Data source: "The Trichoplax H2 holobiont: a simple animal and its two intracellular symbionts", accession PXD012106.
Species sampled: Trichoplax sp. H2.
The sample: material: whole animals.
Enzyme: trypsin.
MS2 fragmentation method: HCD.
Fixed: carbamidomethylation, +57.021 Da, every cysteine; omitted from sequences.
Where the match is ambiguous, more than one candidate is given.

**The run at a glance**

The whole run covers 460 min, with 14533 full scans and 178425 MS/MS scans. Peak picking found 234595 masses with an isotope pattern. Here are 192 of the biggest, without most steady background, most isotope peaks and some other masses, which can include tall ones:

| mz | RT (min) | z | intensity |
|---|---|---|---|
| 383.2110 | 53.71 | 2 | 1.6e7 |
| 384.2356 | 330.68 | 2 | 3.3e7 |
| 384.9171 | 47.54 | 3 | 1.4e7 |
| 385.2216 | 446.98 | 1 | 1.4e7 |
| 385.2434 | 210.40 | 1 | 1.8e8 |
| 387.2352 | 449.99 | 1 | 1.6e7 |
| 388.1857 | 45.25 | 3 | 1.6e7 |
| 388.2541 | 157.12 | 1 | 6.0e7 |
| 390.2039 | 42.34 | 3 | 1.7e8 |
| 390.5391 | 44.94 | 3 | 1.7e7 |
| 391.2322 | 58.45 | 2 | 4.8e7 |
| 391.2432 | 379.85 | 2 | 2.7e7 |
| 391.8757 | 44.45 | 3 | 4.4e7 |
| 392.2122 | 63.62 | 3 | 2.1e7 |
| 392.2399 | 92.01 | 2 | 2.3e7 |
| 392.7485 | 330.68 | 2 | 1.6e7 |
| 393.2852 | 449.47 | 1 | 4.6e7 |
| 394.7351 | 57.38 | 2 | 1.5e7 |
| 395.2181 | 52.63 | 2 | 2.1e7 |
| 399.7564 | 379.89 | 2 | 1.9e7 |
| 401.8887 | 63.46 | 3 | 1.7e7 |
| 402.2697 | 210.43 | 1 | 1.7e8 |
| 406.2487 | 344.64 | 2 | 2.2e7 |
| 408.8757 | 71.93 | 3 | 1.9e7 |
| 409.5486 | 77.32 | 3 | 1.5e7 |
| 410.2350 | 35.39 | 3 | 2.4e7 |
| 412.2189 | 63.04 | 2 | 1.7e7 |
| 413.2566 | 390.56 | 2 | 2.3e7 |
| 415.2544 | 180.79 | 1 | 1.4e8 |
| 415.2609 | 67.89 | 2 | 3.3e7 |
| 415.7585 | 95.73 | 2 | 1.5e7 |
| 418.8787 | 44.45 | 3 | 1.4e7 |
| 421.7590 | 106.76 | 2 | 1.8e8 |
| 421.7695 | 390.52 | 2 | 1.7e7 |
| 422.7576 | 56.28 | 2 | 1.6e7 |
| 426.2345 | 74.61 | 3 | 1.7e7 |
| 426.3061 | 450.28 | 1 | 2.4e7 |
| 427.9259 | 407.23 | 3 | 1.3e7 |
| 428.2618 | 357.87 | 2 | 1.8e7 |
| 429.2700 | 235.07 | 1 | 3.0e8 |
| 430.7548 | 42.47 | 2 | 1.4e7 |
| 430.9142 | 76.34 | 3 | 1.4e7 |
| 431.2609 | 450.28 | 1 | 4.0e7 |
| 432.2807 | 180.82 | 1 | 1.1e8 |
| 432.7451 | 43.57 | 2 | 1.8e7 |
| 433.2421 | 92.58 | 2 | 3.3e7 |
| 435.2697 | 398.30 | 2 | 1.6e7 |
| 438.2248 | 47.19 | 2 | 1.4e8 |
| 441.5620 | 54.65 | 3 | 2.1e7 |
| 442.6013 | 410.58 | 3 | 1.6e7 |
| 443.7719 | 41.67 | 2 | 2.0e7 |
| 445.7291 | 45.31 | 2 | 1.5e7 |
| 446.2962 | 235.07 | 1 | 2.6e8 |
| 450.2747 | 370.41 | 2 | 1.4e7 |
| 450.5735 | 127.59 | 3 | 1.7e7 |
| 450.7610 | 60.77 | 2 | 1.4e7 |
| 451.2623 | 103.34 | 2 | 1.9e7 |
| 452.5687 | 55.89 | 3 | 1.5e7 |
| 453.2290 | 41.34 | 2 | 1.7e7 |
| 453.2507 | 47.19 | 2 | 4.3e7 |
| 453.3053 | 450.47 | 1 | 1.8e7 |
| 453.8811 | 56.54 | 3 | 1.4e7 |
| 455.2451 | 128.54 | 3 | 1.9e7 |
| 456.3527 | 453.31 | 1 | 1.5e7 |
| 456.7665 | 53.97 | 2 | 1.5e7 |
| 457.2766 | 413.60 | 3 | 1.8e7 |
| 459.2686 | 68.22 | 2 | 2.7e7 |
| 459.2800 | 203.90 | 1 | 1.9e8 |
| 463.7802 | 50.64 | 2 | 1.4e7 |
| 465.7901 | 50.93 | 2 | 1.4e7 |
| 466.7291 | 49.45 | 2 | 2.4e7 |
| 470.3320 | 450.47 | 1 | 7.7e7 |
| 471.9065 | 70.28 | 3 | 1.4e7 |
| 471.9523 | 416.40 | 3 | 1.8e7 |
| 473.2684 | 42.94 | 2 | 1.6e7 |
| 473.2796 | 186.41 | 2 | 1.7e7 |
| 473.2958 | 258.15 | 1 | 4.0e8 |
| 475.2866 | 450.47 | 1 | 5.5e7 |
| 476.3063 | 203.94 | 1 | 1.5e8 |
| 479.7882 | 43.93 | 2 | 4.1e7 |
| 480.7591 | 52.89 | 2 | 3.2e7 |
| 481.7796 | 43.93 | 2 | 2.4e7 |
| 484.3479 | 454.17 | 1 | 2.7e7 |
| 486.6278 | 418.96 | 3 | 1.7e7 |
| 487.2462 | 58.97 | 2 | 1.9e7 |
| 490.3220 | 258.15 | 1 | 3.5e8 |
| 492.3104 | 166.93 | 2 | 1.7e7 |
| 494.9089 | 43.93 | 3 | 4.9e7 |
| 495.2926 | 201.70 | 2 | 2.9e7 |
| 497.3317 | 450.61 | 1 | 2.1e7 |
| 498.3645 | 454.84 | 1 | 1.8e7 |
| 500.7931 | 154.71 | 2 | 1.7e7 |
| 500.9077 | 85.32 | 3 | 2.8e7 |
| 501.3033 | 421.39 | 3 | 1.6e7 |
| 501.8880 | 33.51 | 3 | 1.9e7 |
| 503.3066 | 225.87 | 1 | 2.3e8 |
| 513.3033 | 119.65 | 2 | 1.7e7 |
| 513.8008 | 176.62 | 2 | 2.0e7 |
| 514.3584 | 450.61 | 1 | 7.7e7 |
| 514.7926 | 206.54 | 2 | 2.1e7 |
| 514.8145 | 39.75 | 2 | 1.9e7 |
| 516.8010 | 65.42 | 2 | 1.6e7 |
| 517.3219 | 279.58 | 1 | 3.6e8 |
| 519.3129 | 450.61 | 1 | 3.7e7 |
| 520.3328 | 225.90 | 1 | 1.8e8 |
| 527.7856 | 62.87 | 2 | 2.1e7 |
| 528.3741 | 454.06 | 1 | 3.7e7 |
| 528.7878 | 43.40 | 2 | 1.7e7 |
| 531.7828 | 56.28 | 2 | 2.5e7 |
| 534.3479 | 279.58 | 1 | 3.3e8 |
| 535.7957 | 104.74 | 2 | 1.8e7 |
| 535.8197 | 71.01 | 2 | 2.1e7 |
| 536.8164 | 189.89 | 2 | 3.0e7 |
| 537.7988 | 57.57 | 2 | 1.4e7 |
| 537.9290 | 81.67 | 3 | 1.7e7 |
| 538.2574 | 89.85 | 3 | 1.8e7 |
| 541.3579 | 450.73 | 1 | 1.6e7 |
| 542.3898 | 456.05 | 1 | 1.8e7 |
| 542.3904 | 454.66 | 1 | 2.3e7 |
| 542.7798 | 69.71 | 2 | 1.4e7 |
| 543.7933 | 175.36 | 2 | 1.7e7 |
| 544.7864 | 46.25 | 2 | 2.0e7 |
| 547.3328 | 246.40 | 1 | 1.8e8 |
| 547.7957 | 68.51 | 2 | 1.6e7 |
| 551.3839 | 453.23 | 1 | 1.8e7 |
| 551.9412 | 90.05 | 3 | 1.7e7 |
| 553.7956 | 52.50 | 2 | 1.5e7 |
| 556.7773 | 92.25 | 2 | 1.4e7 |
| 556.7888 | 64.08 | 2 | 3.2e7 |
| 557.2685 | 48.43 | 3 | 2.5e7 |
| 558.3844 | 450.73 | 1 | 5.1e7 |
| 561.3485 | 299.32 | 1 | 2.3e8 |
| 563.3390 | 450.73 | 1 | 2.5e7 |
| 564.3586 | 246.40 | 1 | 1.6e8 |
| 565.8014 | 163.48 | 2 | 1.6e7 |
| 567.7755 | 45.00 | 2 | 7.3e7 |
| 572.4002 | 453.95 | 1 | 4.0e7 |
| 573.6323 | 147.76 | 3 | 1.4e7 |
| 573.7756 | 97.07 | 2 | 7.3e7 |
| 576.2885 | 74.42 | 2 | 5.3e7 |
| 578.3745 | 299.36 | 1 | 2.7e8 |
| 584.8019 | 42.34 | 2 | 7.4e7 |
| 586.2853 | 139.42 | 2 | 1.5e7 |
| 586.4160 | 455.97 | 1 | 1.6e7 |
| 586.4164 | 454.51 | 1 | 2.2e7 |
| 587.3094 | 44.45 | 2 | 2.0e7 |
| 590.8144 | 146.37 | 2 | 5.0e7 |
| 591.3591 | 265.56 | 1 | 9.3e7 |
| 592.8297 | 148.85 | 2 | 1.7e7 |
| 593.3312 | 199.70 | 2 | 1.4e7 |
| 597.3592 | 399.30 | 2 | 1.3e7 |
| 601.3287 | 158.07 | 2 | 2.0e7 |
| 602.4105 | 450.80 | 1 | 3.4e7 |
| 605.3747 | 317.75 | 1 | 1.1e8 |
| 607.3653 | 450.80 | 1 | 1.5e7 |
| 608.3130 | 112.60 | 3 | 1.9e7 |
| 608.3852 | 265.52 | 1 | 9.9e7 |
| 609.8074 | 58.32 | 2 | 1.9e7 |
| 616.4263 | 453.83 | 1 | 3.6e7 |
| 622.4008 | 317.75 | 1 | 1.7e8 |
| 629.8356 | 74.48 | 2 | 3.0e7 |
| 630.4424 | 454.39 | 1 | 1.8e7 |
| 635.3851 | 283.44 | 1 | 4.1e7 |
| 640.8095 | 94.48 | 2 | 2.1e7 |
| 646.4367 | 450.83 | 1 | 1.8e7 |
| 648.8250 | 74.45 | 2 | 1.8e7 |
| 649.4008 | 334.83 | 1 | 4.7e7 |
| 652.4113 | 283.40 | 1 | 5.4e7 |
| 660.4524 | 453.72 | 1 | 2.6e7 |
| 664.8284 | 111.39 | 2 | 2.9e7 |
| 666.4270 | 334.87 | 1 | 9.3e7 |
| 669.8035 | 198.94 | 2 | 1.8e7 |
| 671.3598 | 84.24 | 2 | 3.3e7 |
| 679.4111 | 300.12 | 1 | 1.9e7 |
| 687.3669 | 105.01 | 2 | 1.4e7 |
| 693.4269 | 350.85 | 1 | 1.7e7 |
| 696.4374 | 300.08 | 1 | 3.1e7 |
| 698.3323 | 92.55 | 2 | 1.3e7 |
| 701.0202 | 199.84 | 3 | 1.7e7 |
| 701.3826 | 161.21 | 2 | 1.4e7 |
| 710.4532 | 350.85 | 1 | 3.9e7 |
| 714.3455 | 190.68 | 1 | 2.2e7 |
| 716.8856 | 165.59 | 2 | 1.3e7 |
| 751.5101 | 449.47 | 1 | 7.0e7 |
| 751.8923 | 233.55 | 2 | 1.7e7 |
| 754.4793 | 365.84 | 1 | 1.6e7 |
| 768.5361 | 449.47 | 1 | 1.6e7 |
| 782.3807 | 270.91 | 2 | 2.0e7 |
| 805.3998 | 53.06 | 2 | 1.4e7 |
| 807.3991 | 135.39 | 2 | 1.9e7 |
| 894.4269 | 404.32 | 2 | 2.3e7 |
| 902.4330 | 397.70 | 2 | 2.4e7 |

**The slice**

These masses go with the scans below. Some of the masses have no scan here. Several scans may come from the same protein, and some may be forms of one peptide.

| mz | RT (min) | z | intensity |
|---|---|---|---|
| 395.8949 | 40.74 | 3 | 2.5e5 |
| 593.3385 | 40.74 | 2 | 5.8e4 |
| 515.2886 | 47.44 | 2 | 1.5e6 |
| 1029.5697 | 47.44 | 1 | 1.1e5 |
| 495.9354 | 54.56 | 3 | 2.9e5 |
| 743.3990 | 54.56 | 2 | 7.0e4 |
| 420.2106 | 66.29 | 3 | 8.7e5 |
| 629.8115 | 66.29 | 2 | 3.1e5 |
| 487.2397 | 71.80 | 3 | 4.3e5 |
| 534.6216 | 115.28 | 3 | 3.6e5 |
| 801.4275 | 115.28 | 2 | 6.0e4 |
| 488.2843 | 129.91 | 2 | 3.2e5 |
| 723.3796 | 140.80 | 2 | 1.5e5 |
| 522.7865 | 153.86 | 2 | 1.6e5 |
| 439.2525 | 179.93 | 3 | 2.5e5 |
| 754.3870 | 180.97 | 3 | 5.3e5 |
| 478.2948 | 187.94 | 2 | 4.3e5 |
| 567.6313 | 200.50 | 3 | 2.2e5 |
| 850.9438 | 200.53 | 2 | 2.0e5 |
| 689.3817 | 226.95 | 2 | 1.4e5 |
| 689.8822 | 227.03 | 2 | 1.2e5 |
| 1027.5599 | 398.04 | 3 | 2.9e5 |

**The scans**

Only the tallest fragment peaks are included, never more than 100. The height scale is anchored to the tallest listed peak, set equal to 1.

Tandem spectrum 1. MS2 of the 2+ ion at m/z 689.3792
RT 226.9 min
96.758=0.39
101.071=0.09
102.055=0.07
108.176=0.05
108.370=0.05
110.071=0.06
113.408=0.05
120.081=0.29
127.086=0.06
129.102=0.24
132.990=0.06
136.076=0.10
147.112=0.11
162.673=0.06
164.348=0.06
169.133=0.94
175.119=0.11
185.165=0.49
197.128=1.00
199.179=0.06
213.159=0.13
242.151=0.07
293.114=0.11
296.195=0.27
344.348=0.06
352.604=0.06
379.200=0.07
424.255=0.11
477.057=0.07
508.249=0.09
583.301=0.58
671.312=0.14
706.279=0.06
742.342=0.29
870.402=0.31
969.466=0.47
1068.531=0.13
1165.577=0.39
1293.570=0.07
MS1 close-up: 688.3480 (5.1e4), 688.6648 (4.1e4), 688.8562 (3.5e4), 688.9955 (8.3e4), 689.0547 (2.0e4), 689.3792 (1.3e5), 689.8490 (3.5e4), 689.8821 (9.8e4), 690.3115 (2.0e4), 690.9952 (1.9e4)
Rank 1: IVPVVQAYEFGR
Assignment confidence: 0.99
Fragment annotation: 101.071 (immonium Q); 102.055 (immonium E); 120.081 (immonium F); 136.076 (immonium Y); 169.133 (internal VP-CO); 175.119 (y1); 185.165 (a2); 197.128 (internal VP); 213.159 (b2); 293.114 (internal YE); 296.195 (internal VPV); 379.200 (y3); 424.255 (internal PVVQ); 508.249 (y4); 583.301 (y10++); 671.312 (y5); 742.342 (y6); 870.402 (y7); 969.466 (y8); 1068.531 (y9); 1165.577 (y10)

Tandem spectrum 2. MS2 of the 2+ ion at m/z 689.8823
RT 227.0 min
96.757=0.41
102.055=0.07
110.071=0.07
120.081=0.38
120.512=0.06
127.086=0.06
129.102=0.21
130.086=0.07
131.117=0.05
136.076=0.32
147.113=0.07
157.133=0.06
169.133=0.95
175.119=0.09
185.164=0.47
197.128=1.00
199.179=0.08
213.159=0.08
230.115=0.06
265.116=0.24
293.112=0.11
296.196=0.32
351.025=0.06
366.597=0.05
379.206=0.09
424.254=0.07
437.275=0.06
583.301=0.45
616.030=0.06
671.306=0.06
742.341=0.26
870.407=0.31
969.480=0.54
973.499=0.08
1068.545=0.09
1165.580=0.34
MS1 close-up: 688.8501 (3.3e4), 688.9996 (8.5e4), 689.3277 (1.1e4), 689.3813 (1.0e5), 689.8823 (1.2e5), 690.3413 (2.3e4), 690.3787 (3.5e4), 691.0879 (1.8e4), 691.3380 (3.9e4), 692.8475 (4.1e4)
Rank 1: IVPVVQAYEFGR via the M+1 peak
Assignment confidence: 0.99
Fragment annotation: 102.055 (immonium E); 120.081 (immonium F); 136.076 (immonium Y); 169.133 (internal VP-CO); 175.119 (y1); 185.164 (a2); 197.128 (internal VP); 213.159 (b2); 265.116 (internal YE-CO); 293.112 (internal YE); 296.196 (internal VPV); 379.206 (y3); 424.254 (internal PVVQ); 583.301 (y10++); 671.306 (y5); 742.341 (y6); 870.407 (y7); 969.480 (y8); 1068.545 (y9); 1165.580 (y10)

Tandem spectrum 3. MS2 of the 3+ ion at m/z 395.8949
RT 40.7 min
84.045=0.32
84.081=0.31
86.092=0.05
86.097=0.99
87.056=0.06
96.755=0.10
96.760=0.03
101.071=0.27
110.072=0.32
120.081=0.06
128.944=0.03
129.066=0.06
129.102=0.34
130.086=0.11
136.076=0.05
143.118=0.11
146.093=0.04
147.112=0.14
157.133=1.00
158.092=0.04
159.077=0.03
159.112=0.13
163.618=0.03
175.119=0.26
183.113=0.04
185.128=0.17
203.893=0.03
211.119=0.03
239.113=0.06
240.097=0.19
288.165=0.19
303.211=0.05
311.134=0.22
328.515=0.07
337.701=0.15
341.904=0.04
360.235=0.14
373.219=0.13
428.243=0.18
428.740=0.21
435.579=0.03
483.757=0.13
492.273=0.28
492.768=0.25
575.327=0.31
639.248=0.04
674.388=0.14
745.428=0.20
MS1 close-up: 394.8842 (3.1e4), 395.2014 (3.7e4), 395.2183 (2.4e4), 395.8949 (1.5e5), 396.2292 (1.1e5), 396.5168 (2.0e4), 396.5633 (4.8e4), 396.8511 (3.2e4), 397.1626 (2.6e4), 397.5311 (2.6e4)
Rank 1: ALQQAVSQGKR
Assignment confidence: 0.99
Fragment annotation: 84.045 (immonium Q-NH3); 84.081 (immonium K-NH3); 86.097 (immonium L/I); 101.071 (immonium Q); 157.133 (a2); 158.092 (y1-NH3); 175.119 (y1); 185.128 (b2); 288.165 (y5++); 303.211 (y2); 337.701 (y6++); 360.235 (y3); 373.219 (y7++); 428.243 (y8-H2O++); 428.740 (y8-NH3++); 492.273 (y9-H2O++); 492.768 (y9-NH3++); 575.327 (y5); 674.388 (y6); 745.428 (y7)

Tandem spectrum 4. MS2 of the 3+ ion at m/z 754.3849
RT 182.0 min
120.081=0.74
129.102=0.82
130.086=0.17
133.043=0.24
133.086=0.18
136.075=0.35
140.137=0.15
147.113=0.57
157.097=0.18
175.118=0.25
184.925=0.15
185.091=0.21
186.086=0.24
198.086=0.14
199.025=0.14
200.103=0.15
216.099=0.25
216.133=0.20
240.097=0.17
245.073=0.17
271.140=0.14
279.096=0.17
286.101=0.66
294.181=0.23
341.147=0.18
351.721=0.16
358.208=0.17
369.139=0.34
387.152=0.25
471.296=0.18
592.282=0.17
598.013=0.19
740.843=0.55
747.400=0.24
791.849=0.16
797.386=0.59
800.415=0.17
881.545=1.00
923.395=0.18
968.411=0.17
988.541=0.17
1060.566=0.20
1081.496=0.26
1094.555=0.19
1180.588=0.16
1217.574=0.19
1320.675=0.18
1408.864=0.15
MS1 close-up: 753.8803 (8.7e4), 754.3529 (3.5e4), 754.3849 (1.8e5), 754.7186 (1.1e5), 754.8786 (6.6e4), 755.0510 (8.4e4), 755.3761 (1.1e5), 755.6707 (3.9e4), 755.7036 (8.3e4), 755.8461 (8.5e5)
Rank 1: VGQQAAIICCTPSKPNEIFK
Assignment confidence: 0.90
Fragment annotation: 120.081 (immonium F); 129.102 (a2); 130.086 (y1-NH3); 133.043 (immonium C(cam)); 147.113 (y1); 157.097 (b2); 271.140 (internal QAA); 294.181 (y2); 341.147 (internal PNE); 740.843 (y12++); 747.400 (y6); 797.386 (y13++); 1320.675 (y11)

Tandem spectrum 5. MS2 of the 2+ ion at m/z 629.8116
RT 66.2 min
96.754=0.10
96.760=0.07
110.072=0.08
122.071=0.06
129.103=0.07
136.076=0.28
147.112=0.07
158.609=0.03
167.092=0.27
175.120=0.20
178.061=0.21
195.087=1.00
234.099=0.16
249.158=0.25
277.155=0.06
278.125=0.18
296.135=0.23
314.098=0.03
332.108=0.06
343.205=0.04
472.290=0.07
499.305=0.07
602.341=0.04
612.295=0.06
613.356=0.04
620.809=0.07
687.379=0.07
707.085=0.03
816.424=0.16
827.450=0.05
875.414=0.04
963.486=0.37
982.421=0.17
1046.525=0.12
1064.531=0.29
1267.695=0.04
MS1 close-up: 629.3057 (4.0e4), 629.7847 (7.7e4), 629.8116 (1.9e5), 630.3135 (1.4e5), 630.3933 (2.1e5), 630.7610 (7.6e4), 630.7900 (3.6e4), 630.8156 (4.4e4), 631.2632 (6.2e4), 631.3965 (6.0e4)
Rank 1: GHTFETNPSIR
Assignment confidence: 0.99
Fragment annotation: 110.072 (immonium H); 167.092 (a2); 175.120 (y1); 195.087 (b2); 278.125 (b3-H2O); 296.135 (b3); 472.290 (y4); 620.809 (prec-H2O++); 687.379 (y6); 816.424 (y7); 963.486 (y8); 1046.525 (y9-H2O); 1064.531 (y9)

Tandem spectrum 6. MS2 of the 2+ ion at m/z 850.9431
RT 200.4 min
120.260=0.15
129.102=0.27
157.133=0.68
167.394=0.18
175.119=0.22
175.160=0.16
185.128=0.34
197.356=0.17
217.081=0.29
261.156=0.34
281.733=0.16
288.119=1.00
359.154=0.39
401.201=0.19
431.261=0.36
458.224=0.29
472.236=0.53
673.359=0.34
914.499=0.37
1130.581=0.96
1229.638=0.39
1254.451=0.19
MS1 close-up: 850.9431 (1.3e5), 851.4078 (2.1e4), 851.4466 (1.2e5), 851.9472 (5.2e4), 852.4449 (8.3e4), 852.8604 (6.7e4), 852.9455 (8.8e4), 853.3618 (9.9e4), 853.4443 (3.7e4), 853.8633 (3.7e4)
Rank 1: AITDAVSELQNQGINK
Assignment confidence: 0.99
Fragment annotation: 129.102 (y1-H2O); 157.133 (a2); 185.128 (b2); 217.081 (internal TD); 261.156 (y2); 288.119 (internal TDA); 401.201 (b4); 431.261 (y4); 458.224 (internal SELQ); 472.236 (b5); 673.359 (y6); 914.499 (y8); 1130.581 (y10); 1229.638 (y11)

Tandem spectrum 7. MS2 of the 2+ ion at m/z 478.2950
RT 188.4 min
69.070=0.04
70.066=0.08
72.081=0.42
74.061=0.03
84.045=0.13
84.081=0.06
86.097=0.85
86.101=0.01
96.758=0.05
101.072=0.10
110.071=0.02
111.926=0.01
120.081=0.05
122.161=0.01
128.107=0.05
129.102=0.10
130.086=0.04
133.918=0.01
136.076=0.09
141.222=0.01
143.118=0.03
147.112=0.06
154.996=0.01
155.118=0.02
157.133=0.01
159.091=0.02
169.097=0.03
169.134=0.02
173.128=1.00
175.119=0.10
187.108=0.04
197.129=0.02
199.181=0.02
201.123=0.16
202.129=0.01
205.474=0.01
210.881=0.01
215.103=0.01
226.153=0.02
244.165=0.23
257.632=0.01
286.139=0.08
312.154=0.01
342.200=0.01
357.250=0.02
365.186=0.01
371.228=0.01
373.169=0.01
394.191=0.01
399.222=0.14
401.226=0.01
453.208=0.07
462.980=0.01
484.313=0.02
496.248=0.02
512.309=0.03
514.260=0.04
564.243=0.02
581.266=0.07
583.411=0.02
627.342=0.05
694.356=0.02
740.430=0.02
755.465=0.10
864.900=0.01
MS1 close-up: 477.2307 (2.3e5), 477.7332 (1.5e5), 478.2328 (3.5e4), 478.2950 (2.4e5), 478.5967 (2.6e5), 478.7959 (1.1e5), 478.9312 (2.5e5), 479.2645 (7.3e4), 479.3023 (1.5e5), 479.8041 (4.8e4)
Rank 1: TVGDILLPK
Assignment confidence: 0.99
Fragment annotation: 70.066 (immonium P); 72.081 (immonium V); 74.061 (a1); 84.081 (immonium K-NH3); 86.097 (immonium L/I); 129.102 (y1-H2O); 130.086 (y1-NH3); 147.112 (y1); 173.128 (a2); 201.123 (b2); 202.129 (b2 13C); 226.153 (y2-H2O); 244.165 (y2); 286.139 (internal GDI); 342.200 (internal DIL); 357.250 (y3); 373.169 (b4); 399.222 (internal GDIL); 583.411 (y5); 755.465 (y7)

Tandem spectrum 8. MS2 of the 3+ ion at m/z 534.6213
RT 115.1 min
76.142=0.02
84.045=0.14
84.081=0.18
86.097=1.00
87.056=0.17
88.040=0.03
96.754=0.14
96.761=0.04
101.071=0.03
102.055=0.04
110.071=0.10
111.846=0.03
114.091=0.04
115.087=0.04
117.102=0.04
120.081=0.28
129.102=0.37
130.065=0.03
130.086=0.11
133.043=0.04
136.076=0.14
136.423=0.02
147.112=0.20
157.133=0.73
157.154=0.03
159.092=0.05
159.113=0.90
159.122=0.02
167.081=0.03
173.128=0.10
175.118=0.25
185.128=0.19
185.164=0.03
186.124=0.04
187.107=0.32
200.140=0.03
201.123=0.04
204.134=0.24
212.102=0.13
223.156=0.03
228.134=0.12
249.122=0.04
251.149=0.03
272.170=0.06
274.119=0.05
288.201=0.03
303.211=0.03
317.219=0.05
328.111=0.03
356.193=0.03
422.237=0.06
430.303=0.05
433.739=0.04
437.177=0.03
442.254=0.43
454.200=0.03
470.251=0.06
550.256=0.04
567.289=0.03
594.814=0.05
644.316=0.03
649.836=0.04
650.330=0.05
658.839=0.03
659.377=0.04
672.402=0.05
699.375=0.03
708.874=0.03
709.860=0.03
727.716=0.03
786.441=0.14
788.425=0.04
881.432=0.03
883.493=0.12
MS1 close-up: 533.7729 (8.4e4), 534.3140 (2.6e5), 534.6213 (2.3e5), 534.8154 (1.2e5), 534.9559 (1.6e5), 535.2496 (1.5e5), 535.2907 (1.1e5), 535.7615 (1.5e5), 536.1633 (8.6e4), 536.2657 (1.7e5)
Rank 1: SVVQDTALEQEVKR
Assignment confidence: 0.99
Fragment annotation: 84.045 (immonium E-H2O); 84.081 (immonium K-NH3); 86.097 (immonium L/I); 88.040 (immonium D); 101.071 (immonium Q); 102.055 (immonium E); 159.113 (a2); 175.118 (y1); 187.107 (b2); 303.211 (y2); 442.254 (y7-H2O++); 594.814 (y10++); 649.836 (y11-H2O++); 650.330 (y11-NH3++); 658.839 (y11++); 659.377 (y5); 699.375 (y12-H2O++); 788.425 (y6); 883.493 (y7-H2O)
Likely also present: AIPNNQLLGK (2+), giving 147.112 (y1); 185.128 (b2); 204.134 (y2); 317.219 (y3); 430.303 (y4); 672.402 (y6); 786.441 (y7)

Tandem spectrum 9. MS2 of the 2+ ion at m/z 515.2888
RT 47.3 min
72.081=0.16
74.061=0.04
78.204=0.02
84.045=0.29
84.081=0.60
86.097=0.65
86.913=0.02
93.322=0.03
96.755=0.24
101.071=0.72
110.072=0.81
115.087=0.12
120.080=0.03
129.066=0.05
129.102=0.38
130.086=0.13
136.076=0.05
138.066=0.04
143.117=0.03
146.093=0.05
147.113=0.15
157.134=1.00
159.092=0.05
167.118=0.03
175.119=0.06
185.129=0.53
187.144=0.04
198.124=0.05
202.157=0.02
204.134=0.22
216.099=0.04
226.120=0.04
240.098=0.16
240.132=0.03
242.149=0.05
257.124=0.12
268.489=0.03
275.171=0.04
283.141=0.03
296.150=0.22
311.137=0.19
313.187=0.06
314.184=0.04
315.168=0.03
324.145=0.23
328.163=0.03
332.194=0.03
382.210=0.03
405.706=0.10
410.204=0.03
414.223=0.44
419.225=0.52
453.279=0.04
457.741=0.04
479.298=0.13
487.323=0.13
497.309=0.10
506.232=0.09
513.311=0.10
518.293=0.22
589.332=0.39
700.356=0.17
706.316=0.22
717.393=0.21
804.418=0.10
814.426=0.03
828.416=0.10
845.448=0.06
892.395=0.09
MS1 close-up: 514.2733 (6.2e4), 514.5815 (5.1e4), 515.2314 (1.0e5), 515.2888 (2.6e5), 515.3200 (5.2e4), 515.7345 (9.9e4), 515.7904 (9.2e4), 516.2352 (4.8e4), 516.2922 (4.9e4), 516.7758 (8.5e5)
Compared with scan 3, the neutral mass is about 156.10 Da lighter. Recurring here: that scan's b2. Moved by the same mass: scan 3's y2 to 147.113 (y1 here), y3 to 204.134 (y2 here), y5 to 419.225 (y4 here), y6 to 518.293 (y5 here), y7 to 589.332 (y6 here).
Rank 1: ALQQAVSQGK
Assignment confidence: 0.99
Fragment annotation: 72.081 (immonium V); 84.045 (immonium Q-NH3); 84.081 (immonium K-NH3); 86.097 (immonium L/I); 101.071 (immonium Q); 129.102 (y1-H2O); 130.086 (y1-NH3); 147.113 (y1); 157.134 (a2); 167.118 (b2-H2O); 185.129 (b2); 204.134 (y2); 216.099 (internal SQ); 242.149 (internal LQ); 257.124 (internal QQ); 313.187 (b3); 314.184 (y3-H2O); 315.168 (y3-NH3); 328.163 (internal QQA); 332.194 (y3); 414.223 (y8-H2O++); 419.225 (y4); 518.293 (y5); 589.332 (y6); 700.356 (y7-NH3); 717.393 (y7); 828.416 (y8-NH3); 845.448 (y8)

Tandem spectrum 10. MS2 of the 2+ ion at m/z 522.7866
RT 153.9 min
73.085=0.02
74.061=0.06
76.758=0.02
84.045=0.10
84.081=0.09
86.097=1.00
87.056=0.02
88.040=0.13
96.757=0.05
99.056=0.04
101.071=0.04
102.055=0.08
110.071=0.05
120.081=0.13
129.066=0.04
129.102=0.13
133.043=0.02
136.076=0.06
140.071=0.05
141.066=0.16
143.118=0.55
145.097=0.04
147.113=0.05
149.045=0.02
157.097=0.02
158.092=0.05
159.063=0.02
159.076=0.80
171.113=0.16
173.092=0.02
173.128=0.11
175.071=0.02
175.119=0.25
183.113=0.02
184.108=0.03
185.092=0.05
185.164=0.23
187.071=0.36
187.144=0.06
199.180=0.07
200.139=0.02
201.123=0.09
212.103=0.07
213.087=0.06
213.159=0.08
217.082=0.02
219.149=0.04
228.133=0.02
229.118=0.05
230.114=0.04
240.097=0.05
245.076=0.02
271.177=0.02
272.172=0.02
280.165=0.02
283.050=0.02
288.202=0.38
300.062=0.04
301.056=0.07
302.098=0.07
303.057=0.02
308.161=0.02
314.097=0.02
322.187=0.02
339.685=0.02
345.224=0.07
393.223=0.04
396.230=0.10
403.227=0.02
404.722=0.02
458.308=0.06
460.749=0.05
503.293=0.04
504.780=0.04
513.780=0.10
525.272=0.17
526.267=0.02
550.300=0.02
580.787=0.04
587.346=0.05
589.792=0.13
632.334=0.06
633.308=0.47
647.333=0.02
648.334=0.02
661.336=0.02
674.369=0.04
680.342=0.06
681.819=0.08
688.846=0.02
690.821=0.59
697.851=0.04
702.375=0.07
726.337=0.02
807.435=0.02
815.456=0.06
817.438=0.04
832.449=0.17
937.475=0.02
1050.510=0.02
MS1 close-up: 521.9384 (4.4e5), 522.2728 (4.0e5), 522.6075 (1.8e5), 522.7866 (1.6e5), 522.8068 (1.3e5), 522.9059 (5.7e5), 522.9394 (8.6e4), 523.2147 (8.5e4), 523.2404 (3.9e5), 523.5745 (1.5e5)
Rank 1: QTLDELGIR
Assignment confidence: 0.99
Fragment annotation: 74.061 (immonium T); 84.045 (immonium E-H2O); 86.097 (immonium L/I); 88.040 (immonium D); 101.071 (a1); 102.055 (immonium E); 158.092 (y1-NH3); 175.119 (y1); 212.103 (b2-H2O); 213.087 (b2-NH3); 230.114 (b2); 271.177 (y2-NH3); 288.202 (y2); 345.224 (y3); 458.308 (y4); 513.780 (prec-H2O++); 587.346 (y5); 702.375 (y6); 815.456 (y7)

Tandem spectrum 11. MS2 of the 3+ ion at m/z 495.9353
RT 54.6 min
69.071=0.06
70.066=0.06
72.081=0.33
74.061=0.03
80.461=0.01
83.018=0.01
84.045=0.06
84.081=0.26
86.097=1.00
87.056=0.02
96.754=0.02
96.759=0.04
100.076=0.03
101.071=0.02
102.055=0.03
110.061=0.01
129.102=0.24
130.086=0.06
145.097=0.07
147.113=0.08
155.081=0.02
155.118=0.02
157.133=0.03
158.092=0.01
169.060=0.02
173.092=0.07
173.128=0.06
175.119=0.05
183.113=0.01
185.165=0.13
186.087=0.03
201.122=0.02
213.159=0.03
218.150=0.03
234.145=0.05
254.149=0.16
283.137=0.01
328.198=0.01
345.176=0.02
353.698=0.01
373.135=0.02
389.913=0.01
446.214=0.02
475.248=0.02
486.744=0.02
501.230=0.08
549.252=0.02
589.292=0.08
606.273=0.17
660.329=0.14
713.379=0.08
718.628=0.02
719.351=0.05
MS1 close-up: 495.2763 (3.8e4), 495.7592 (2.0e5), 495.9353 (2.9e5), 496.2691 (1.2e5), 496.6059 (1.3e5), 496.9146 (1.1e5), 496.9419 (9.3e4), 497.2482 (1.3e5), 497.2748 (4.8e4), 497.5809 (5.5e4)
Rank 1: IVKGDEAIANEQAK
Assignment confidence: 0.99
Fragment annotation: 72.081 (immonium V); 74.061 (y1++); 84.045 (immonium E-H2O); 84.081 (immonium K-NH3); 86.097 (immonium L/I); 87.056 (immonium N); 101.071 (immonium Q); 102.055 (immonium E); 129.102 (y1-H2O); 130.086 (y1-NH3); 147.113 (y1); 158.092 (internal AN-CO); 185.165 (a2); 186.087 (internal AN); 201.122 (y2-NH3); 213.159 (b2); 218.150 (y2); 328.198 (y3-H2O); 373.135 (internal GDEA); 475.248 (y4); 589.292 (y5); 660.329 (y6); 713.379 (b7)

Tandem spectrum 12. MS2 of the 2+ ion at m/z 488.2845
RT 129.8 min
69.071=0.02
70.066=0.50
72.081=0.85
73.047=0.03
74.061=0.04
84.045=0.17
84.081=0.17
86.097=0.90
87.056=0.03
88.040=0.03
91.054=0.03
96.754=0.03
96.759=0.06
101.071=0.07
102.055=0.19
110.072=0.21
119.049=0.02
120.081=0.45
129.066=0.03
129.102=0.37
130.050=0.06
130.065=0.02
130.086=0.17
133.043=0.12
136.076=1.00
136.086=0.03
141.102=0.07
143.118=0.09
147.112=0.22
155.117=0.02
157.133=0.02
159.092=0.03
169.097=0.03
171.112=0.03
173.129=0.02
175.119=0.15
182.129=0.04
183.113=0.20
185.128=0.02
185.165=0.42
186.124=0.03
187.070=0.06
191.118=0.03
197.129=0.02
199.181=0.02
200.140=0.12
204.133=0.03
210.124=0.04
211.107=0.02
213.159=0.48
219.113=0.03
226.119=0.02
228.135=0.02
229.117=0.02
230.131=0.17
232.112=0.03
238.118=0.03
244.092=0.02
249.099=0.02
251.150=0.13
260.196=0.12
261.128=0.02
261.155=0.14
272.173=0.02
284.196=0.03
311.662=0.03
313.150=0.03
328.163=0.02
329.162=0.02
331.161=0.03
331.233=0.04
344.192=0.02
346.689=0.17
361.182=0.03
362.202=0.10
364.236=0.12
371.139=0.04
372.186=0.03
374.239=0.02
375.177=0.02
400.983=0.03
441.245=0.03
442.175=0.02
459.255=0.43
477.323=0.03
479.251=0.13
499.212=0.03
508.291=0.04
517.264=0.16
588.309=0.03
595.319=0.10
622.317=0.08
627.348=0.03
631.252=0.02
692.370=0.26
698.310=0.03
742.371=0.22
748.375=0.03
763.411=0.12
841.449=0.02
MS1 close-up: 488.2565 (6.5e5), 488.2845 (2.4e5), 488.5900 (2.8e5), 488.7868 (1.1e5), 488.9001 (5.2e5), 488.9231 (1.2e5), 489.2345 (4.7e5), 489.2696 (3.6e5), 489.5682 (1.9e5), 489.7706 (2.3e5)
Rank 1: VLAPSYIGR
Assignment confidence: 0.95
Fragment annotation: 70.066 (immonium P); 72.081 (immonium V); 86.097 (immonium L/I); 136.076 (immonium Y); 141.102 (internal AP-CO); 143.118 (internal IG-CO); 157.133 (internal LA-CO); 169.097 (internal AP); 171.112 (internal IG); 175.119 (y1); 185.128 (internal LA); 185.165 (a2); 213.159 (b2); 284.196 (b3); 346.689 (y6++); 508.291 (y4); 595.319 (y5); 692.370 (y6); 763.411 (y7)
Likely also present: IRIDEDVYPTGGK (3+), giving 147.112 (y1); 204.133 (y2); 261.155 (y3); 362.202 (y4); 459.255 (y5); 622.317 (y6); 627.348 (b5); 742.371 (b6)

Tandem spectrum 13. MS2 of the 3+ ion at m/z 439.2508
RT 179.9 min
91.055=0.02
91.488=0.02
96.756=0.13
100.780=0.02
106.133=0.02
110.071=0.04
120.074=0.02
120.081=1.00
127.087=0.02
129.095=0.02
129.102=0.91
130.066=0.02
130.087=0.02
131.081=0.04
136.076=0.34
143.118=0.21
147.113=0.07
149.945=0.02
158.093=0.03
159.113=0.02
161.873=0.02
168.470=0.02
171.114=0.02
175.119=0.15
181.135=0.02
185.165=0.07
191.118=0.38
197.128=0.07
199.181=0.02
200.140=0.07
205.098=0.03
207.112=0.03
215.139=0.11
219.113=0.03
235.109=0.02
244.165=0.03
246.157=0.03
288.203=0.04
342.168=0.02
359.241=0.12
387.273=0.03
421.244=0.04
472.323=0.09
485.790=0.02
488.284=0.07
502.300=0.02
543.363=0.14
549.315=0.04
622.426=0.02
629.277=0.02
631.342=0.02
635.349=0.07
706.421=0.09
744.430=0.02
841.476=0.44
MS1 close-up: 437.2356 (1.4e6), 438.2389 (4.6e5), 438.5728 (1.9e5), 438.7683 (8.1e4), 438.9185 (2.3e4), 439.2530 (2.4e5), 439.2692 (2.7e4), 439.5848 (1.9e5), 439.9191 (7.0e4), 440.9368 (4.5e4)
Rank 1: AFGAKPLEDVLR
Assignment confidence: 0.99
Fragment annotation: 120.081 (immonium F); 158.093 (y1-NH3); 175.119 (y1); 191.118 (a2); 200.140 (internal AK); 205.098 (internal FG); 219.113 (b2); 288.203 (y2); 387.273 (y3); 421.244 (y7++); 502.300 (y4); 549.315 (y10++); 631.342 (y5); 744.430 (y6); 841.476 (y7)

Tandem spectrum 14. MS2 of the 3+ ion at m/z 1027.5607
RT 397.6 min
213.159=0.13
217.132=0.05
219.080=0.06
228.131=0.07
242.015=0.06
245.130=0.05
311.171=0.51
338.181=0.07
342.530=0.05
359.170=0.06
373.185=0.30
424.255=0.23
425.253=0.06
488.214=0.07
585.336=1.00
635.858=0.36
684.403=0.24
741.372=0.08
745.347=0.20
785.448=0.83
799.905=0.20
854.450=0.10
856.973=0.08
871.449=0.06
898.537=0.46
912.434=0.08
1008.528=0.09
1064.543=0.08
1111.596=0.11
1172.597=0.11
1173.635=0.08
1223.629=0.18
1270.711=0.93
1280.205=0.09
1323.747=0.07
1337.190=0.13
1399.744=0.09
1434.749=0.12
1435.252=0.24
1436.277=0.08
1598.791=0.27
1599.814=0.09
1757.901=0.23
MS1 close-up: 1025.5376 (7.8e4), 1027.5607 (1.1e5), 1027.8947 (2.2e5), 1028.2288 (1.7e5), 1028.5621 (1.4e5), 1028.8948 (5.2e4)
Rank 1: LVPVNLTSEIKEPNFEPFQLTVPALER
Assignment confidence: 0.90
Fragment annotation: 213.159 (b2); 228.131 (internal NL); 311.171 (internal PVN); 359.170 (internal PNF); 373.185 (internal PFQ); 424.255 (internal PVNL); 488.214 (internal EPNF); 585.336 (y5); 635.858 (y11++); 684.403 (y6); 785.448 (y7); 898.537 (y8); 1172.597 (y20++); 1270.711 (y11); 1323.747 (b12); 1399.744 (y12); 1434.749 (y25++); 1435.252 (y25++ 13C); 1757.901 (y15)

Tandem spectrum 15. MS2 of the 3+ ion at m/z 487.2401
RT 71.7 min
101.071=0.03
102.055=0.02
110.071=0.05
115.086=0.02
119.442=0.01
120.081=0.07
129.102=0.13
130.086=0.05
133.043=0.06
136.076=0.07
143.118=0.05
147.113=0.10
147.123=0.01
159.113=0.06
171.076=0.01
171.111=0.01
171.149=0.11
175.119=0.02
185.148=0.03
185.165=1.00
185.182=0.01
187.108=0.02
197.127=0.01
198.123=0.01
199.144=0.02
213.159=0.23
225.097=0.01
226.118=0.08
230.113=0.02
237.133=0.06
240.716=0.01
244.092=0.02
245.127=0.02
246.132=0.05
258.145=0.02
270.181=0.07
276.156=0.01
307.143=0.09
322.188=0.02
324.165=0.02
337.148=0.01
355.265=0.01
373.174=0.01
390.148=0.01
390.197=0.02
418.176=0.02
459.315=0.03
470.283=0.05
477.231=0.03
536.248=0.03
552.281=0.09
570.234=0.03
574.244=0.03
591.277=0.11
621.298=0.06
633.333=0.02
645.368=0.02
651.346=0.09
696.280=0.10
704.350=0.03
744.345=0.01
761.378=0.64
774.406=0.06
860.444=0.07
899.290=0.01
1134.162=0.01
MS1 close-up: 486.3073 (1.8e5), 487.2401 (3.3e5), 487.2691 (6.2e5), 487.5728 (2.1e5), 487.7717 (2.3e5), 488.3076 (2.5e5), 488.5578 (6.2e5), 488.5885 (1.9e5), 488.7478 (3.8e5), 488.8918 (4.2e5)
Rank 1: VHSVEVICTQCK
Assignment confidence: 0.99
Fragment annotation: 101.071 (immonium Q); 102.055 (immonium E); 110.071 (immonium H); 129.102 (y1-H2O); 130.086 (y1-NH3); 133.043 (immonium C(cam)); 147.113 (y1); 237.133 (b2); 307.143 (y2); 324.165 (b3); 418.176 (y3-NH3); 536.248 (y4); 552.281 (b5); 633.333 (b6-H2O); 651.346 (b6); 696.280 (y5)
Likely also present: LVGLNSNEK (2+), giving 213.159 (b2); 270.181 (b3); 276.156 (y2); 390.197 (y3); 477.231 (y4); 591.277 (y5); 761.378 (y7); 860.444 (y8)

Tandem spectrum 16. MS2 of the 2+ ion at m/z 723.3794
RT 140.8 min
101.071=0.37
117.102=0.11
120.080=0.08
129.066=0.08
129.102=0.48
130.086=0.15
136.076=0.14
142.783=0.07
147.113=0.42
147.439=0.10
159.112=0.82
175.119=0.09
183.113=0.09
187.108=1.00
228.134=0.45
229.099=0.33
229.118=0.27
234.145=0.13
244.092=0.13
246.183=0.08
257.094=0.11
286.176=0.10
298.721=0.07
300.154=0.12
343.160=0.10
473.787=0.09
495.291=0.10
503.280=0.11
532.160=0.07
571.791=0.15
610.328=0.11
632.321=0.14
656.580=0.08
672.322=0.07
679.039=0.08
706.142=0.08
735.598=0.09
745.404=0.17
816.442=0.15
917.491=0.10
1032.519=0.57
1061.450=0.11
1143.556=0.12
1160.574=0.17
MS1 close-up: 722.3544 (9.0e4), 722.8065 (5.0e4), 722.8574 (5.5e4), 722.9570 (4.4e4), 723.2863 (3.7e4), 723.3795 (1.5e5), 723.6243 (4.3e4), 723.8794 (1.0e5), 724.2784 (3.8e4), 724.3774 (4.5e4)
Against scan 8, this peptide measures about 156.10 Da lighter. The peaks in common include scan 8's b2. Shifted by that mass: that scan's y2 to 147.113 (y1 here), y5 to 503.280 (y4 here), y6 to 632.321 (y5 here).
Rank 1: SVVQDTALEQEVK
Assignment confidence: 0.99
Fragment annotation: 101.071 (immonium Q); 129.102 (y1-H2O); 130.086 (y1-NH3); 147.113 (y1); 159.112 (a2); 187.108 (b2); 228.134 (internal VQ); 229.118 (internal EV); 244.092 (internal QD); 246.183 (y2); 286.176 (b3); 343.160 (internal VQD); 503.280 (y4); 571.791 (y10-H2O++); 632.321 (y5); 745.404 (y6); 816.442 (y7); 917.491 (y8); 1032.519 (y9); 1143.556 (y10-NH3); 1160.574 (y10)

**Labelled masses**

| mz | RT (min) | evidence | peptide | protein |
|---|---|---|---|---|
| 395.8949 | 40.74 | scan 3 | ALQQAVSQGKR | Aminotransferase class I/classII large domain-containing protein (B3S5P5) |
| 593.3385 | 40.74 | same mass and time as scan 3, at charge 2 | ALQQAVSQGKR | Aminotransferase class I/classII large domain-containing protein (B3S5P5) |
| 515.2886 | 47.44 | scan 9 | ALQQAVSQGK | Aminotransferase class I/classII large domain-containing protein (B3S5P5) |
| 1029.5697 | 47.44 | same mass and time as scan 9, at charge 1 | ALQQAVSQGK | Aminotransferase class I/classII large domain-containing protein (B3S5P5) |
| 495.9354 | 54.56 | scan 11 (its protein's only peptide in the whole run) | IVKGDEAIANEQAK | Dynein axonemal heavy chain 7 (B3S865) (rests on one peptide) |
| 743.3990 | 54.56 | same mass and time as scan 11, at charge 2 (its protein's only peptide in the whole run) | IVKGDEAIANEQAK | Dynein axonemal heavy chain 7 (B3S865) (rests on one peptide) |
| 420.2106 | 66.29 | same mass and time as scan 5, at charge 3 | GHTFETNPSIR | Nuclear respiratory factor 1 NLS/DNA-binding dimerisation domain-containing protein (B3S6Y1) |
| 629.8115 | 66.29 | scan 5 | GHTFETNPSIR | Nuclear respiratory factor 1 NLS/DNA-binding dimerisation domain-containing protein (B3S6Y1) |
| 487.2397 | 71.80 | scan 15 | VHSVEVICTQCK | 5'-nucleotidase (B3SAL2) |
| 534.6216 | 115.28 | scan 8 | SVVQDTALEQEVKR | 5'-nucleotidase (B3SAL2) |
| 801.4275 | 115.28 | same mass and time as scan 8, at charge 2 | SVVQDTALEQEVKR | 5'-nucleotidase (B3SAL2) |
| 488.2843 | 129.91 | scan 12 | VLAPSYIGR | 5'-nucleotidase (B3SAL2) |
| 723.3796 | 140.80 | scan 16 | SVVQDTALEQEVK | 5'-nucleotidase (B3SAL2) |
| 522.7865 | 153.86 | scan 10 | QTLDELGIR | Aminotransferase class I/classII large domain-containing protein (B3S5P5) |
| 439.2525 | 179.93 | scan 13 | AFGAKPLEDVLR | Nuclear respiratory factor 1 NLS/DNA-binding dimerisation domain-containing protein (B3S6Y1) |
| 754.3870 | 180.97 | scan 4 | VGQQAAIICCTPSKPNEIFK | Nuclear respiratory factor 1 NLS/DNA-binding dimerisation domain-containing protein (B3S6Y1) |
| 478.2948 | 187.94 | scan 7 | TVGDILLPK | Aminotransferase class I/classII large domain-containing protein (B3S5P5) |
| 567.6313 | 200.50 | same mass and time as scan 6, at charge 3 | AITDAVSELQNQGINK | 5'-nucleotidase (B3SAL2) |
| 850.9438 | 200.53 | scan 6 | AITDAVSELQNQGINK | 5'-nucleotidase (B3SAL2) |
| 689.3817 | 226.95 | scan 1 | IVPVVQAYEFGR | 5'-nucleotidase (B3SAL2) |
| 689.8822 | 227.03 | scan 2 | IVPVVQAYEFGR via the M+1 peak | 5'-nucleotidase (B3SAL2) |
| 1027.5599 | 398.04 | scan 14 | LVPVNLTSEIKEPNFEPFQLTVPALER | Aminotransferase class I/classII large domain-containing protein (B3S5P5) |

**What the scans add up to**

- Scans 1, 2, 6, 8, 12, 15 and 16: 6 peptides of 5'-nucleotidase (TRIADDRAFT_32243, B3SAL2, Trichoplax adhaerens). These scans cover residues 188-203, 267-278, 306-319, 464-475 and 490-498 of its 580 residues.
- Scans 3, 7, 9, 10 and 14: 5 peptides of Aminotransferase class I/classII large domain-containing protein (TRIADDRAFT_64185, B3S5P5, Trichoplax adhaerens). These scans cover residues 59-67, 160-197 and 345-353 of its 449 residues.
- Scans 4, 5 and 13: 3 peptides of Nuclear respiratory factor 1 NLS/DNA-binding dimerisation domain-containing protein (TRIADDRAFT_2796, B3S6Y1, Trichoplax adhaerens). These scans cover residues 54-64 and 86-117 of its 247 residues.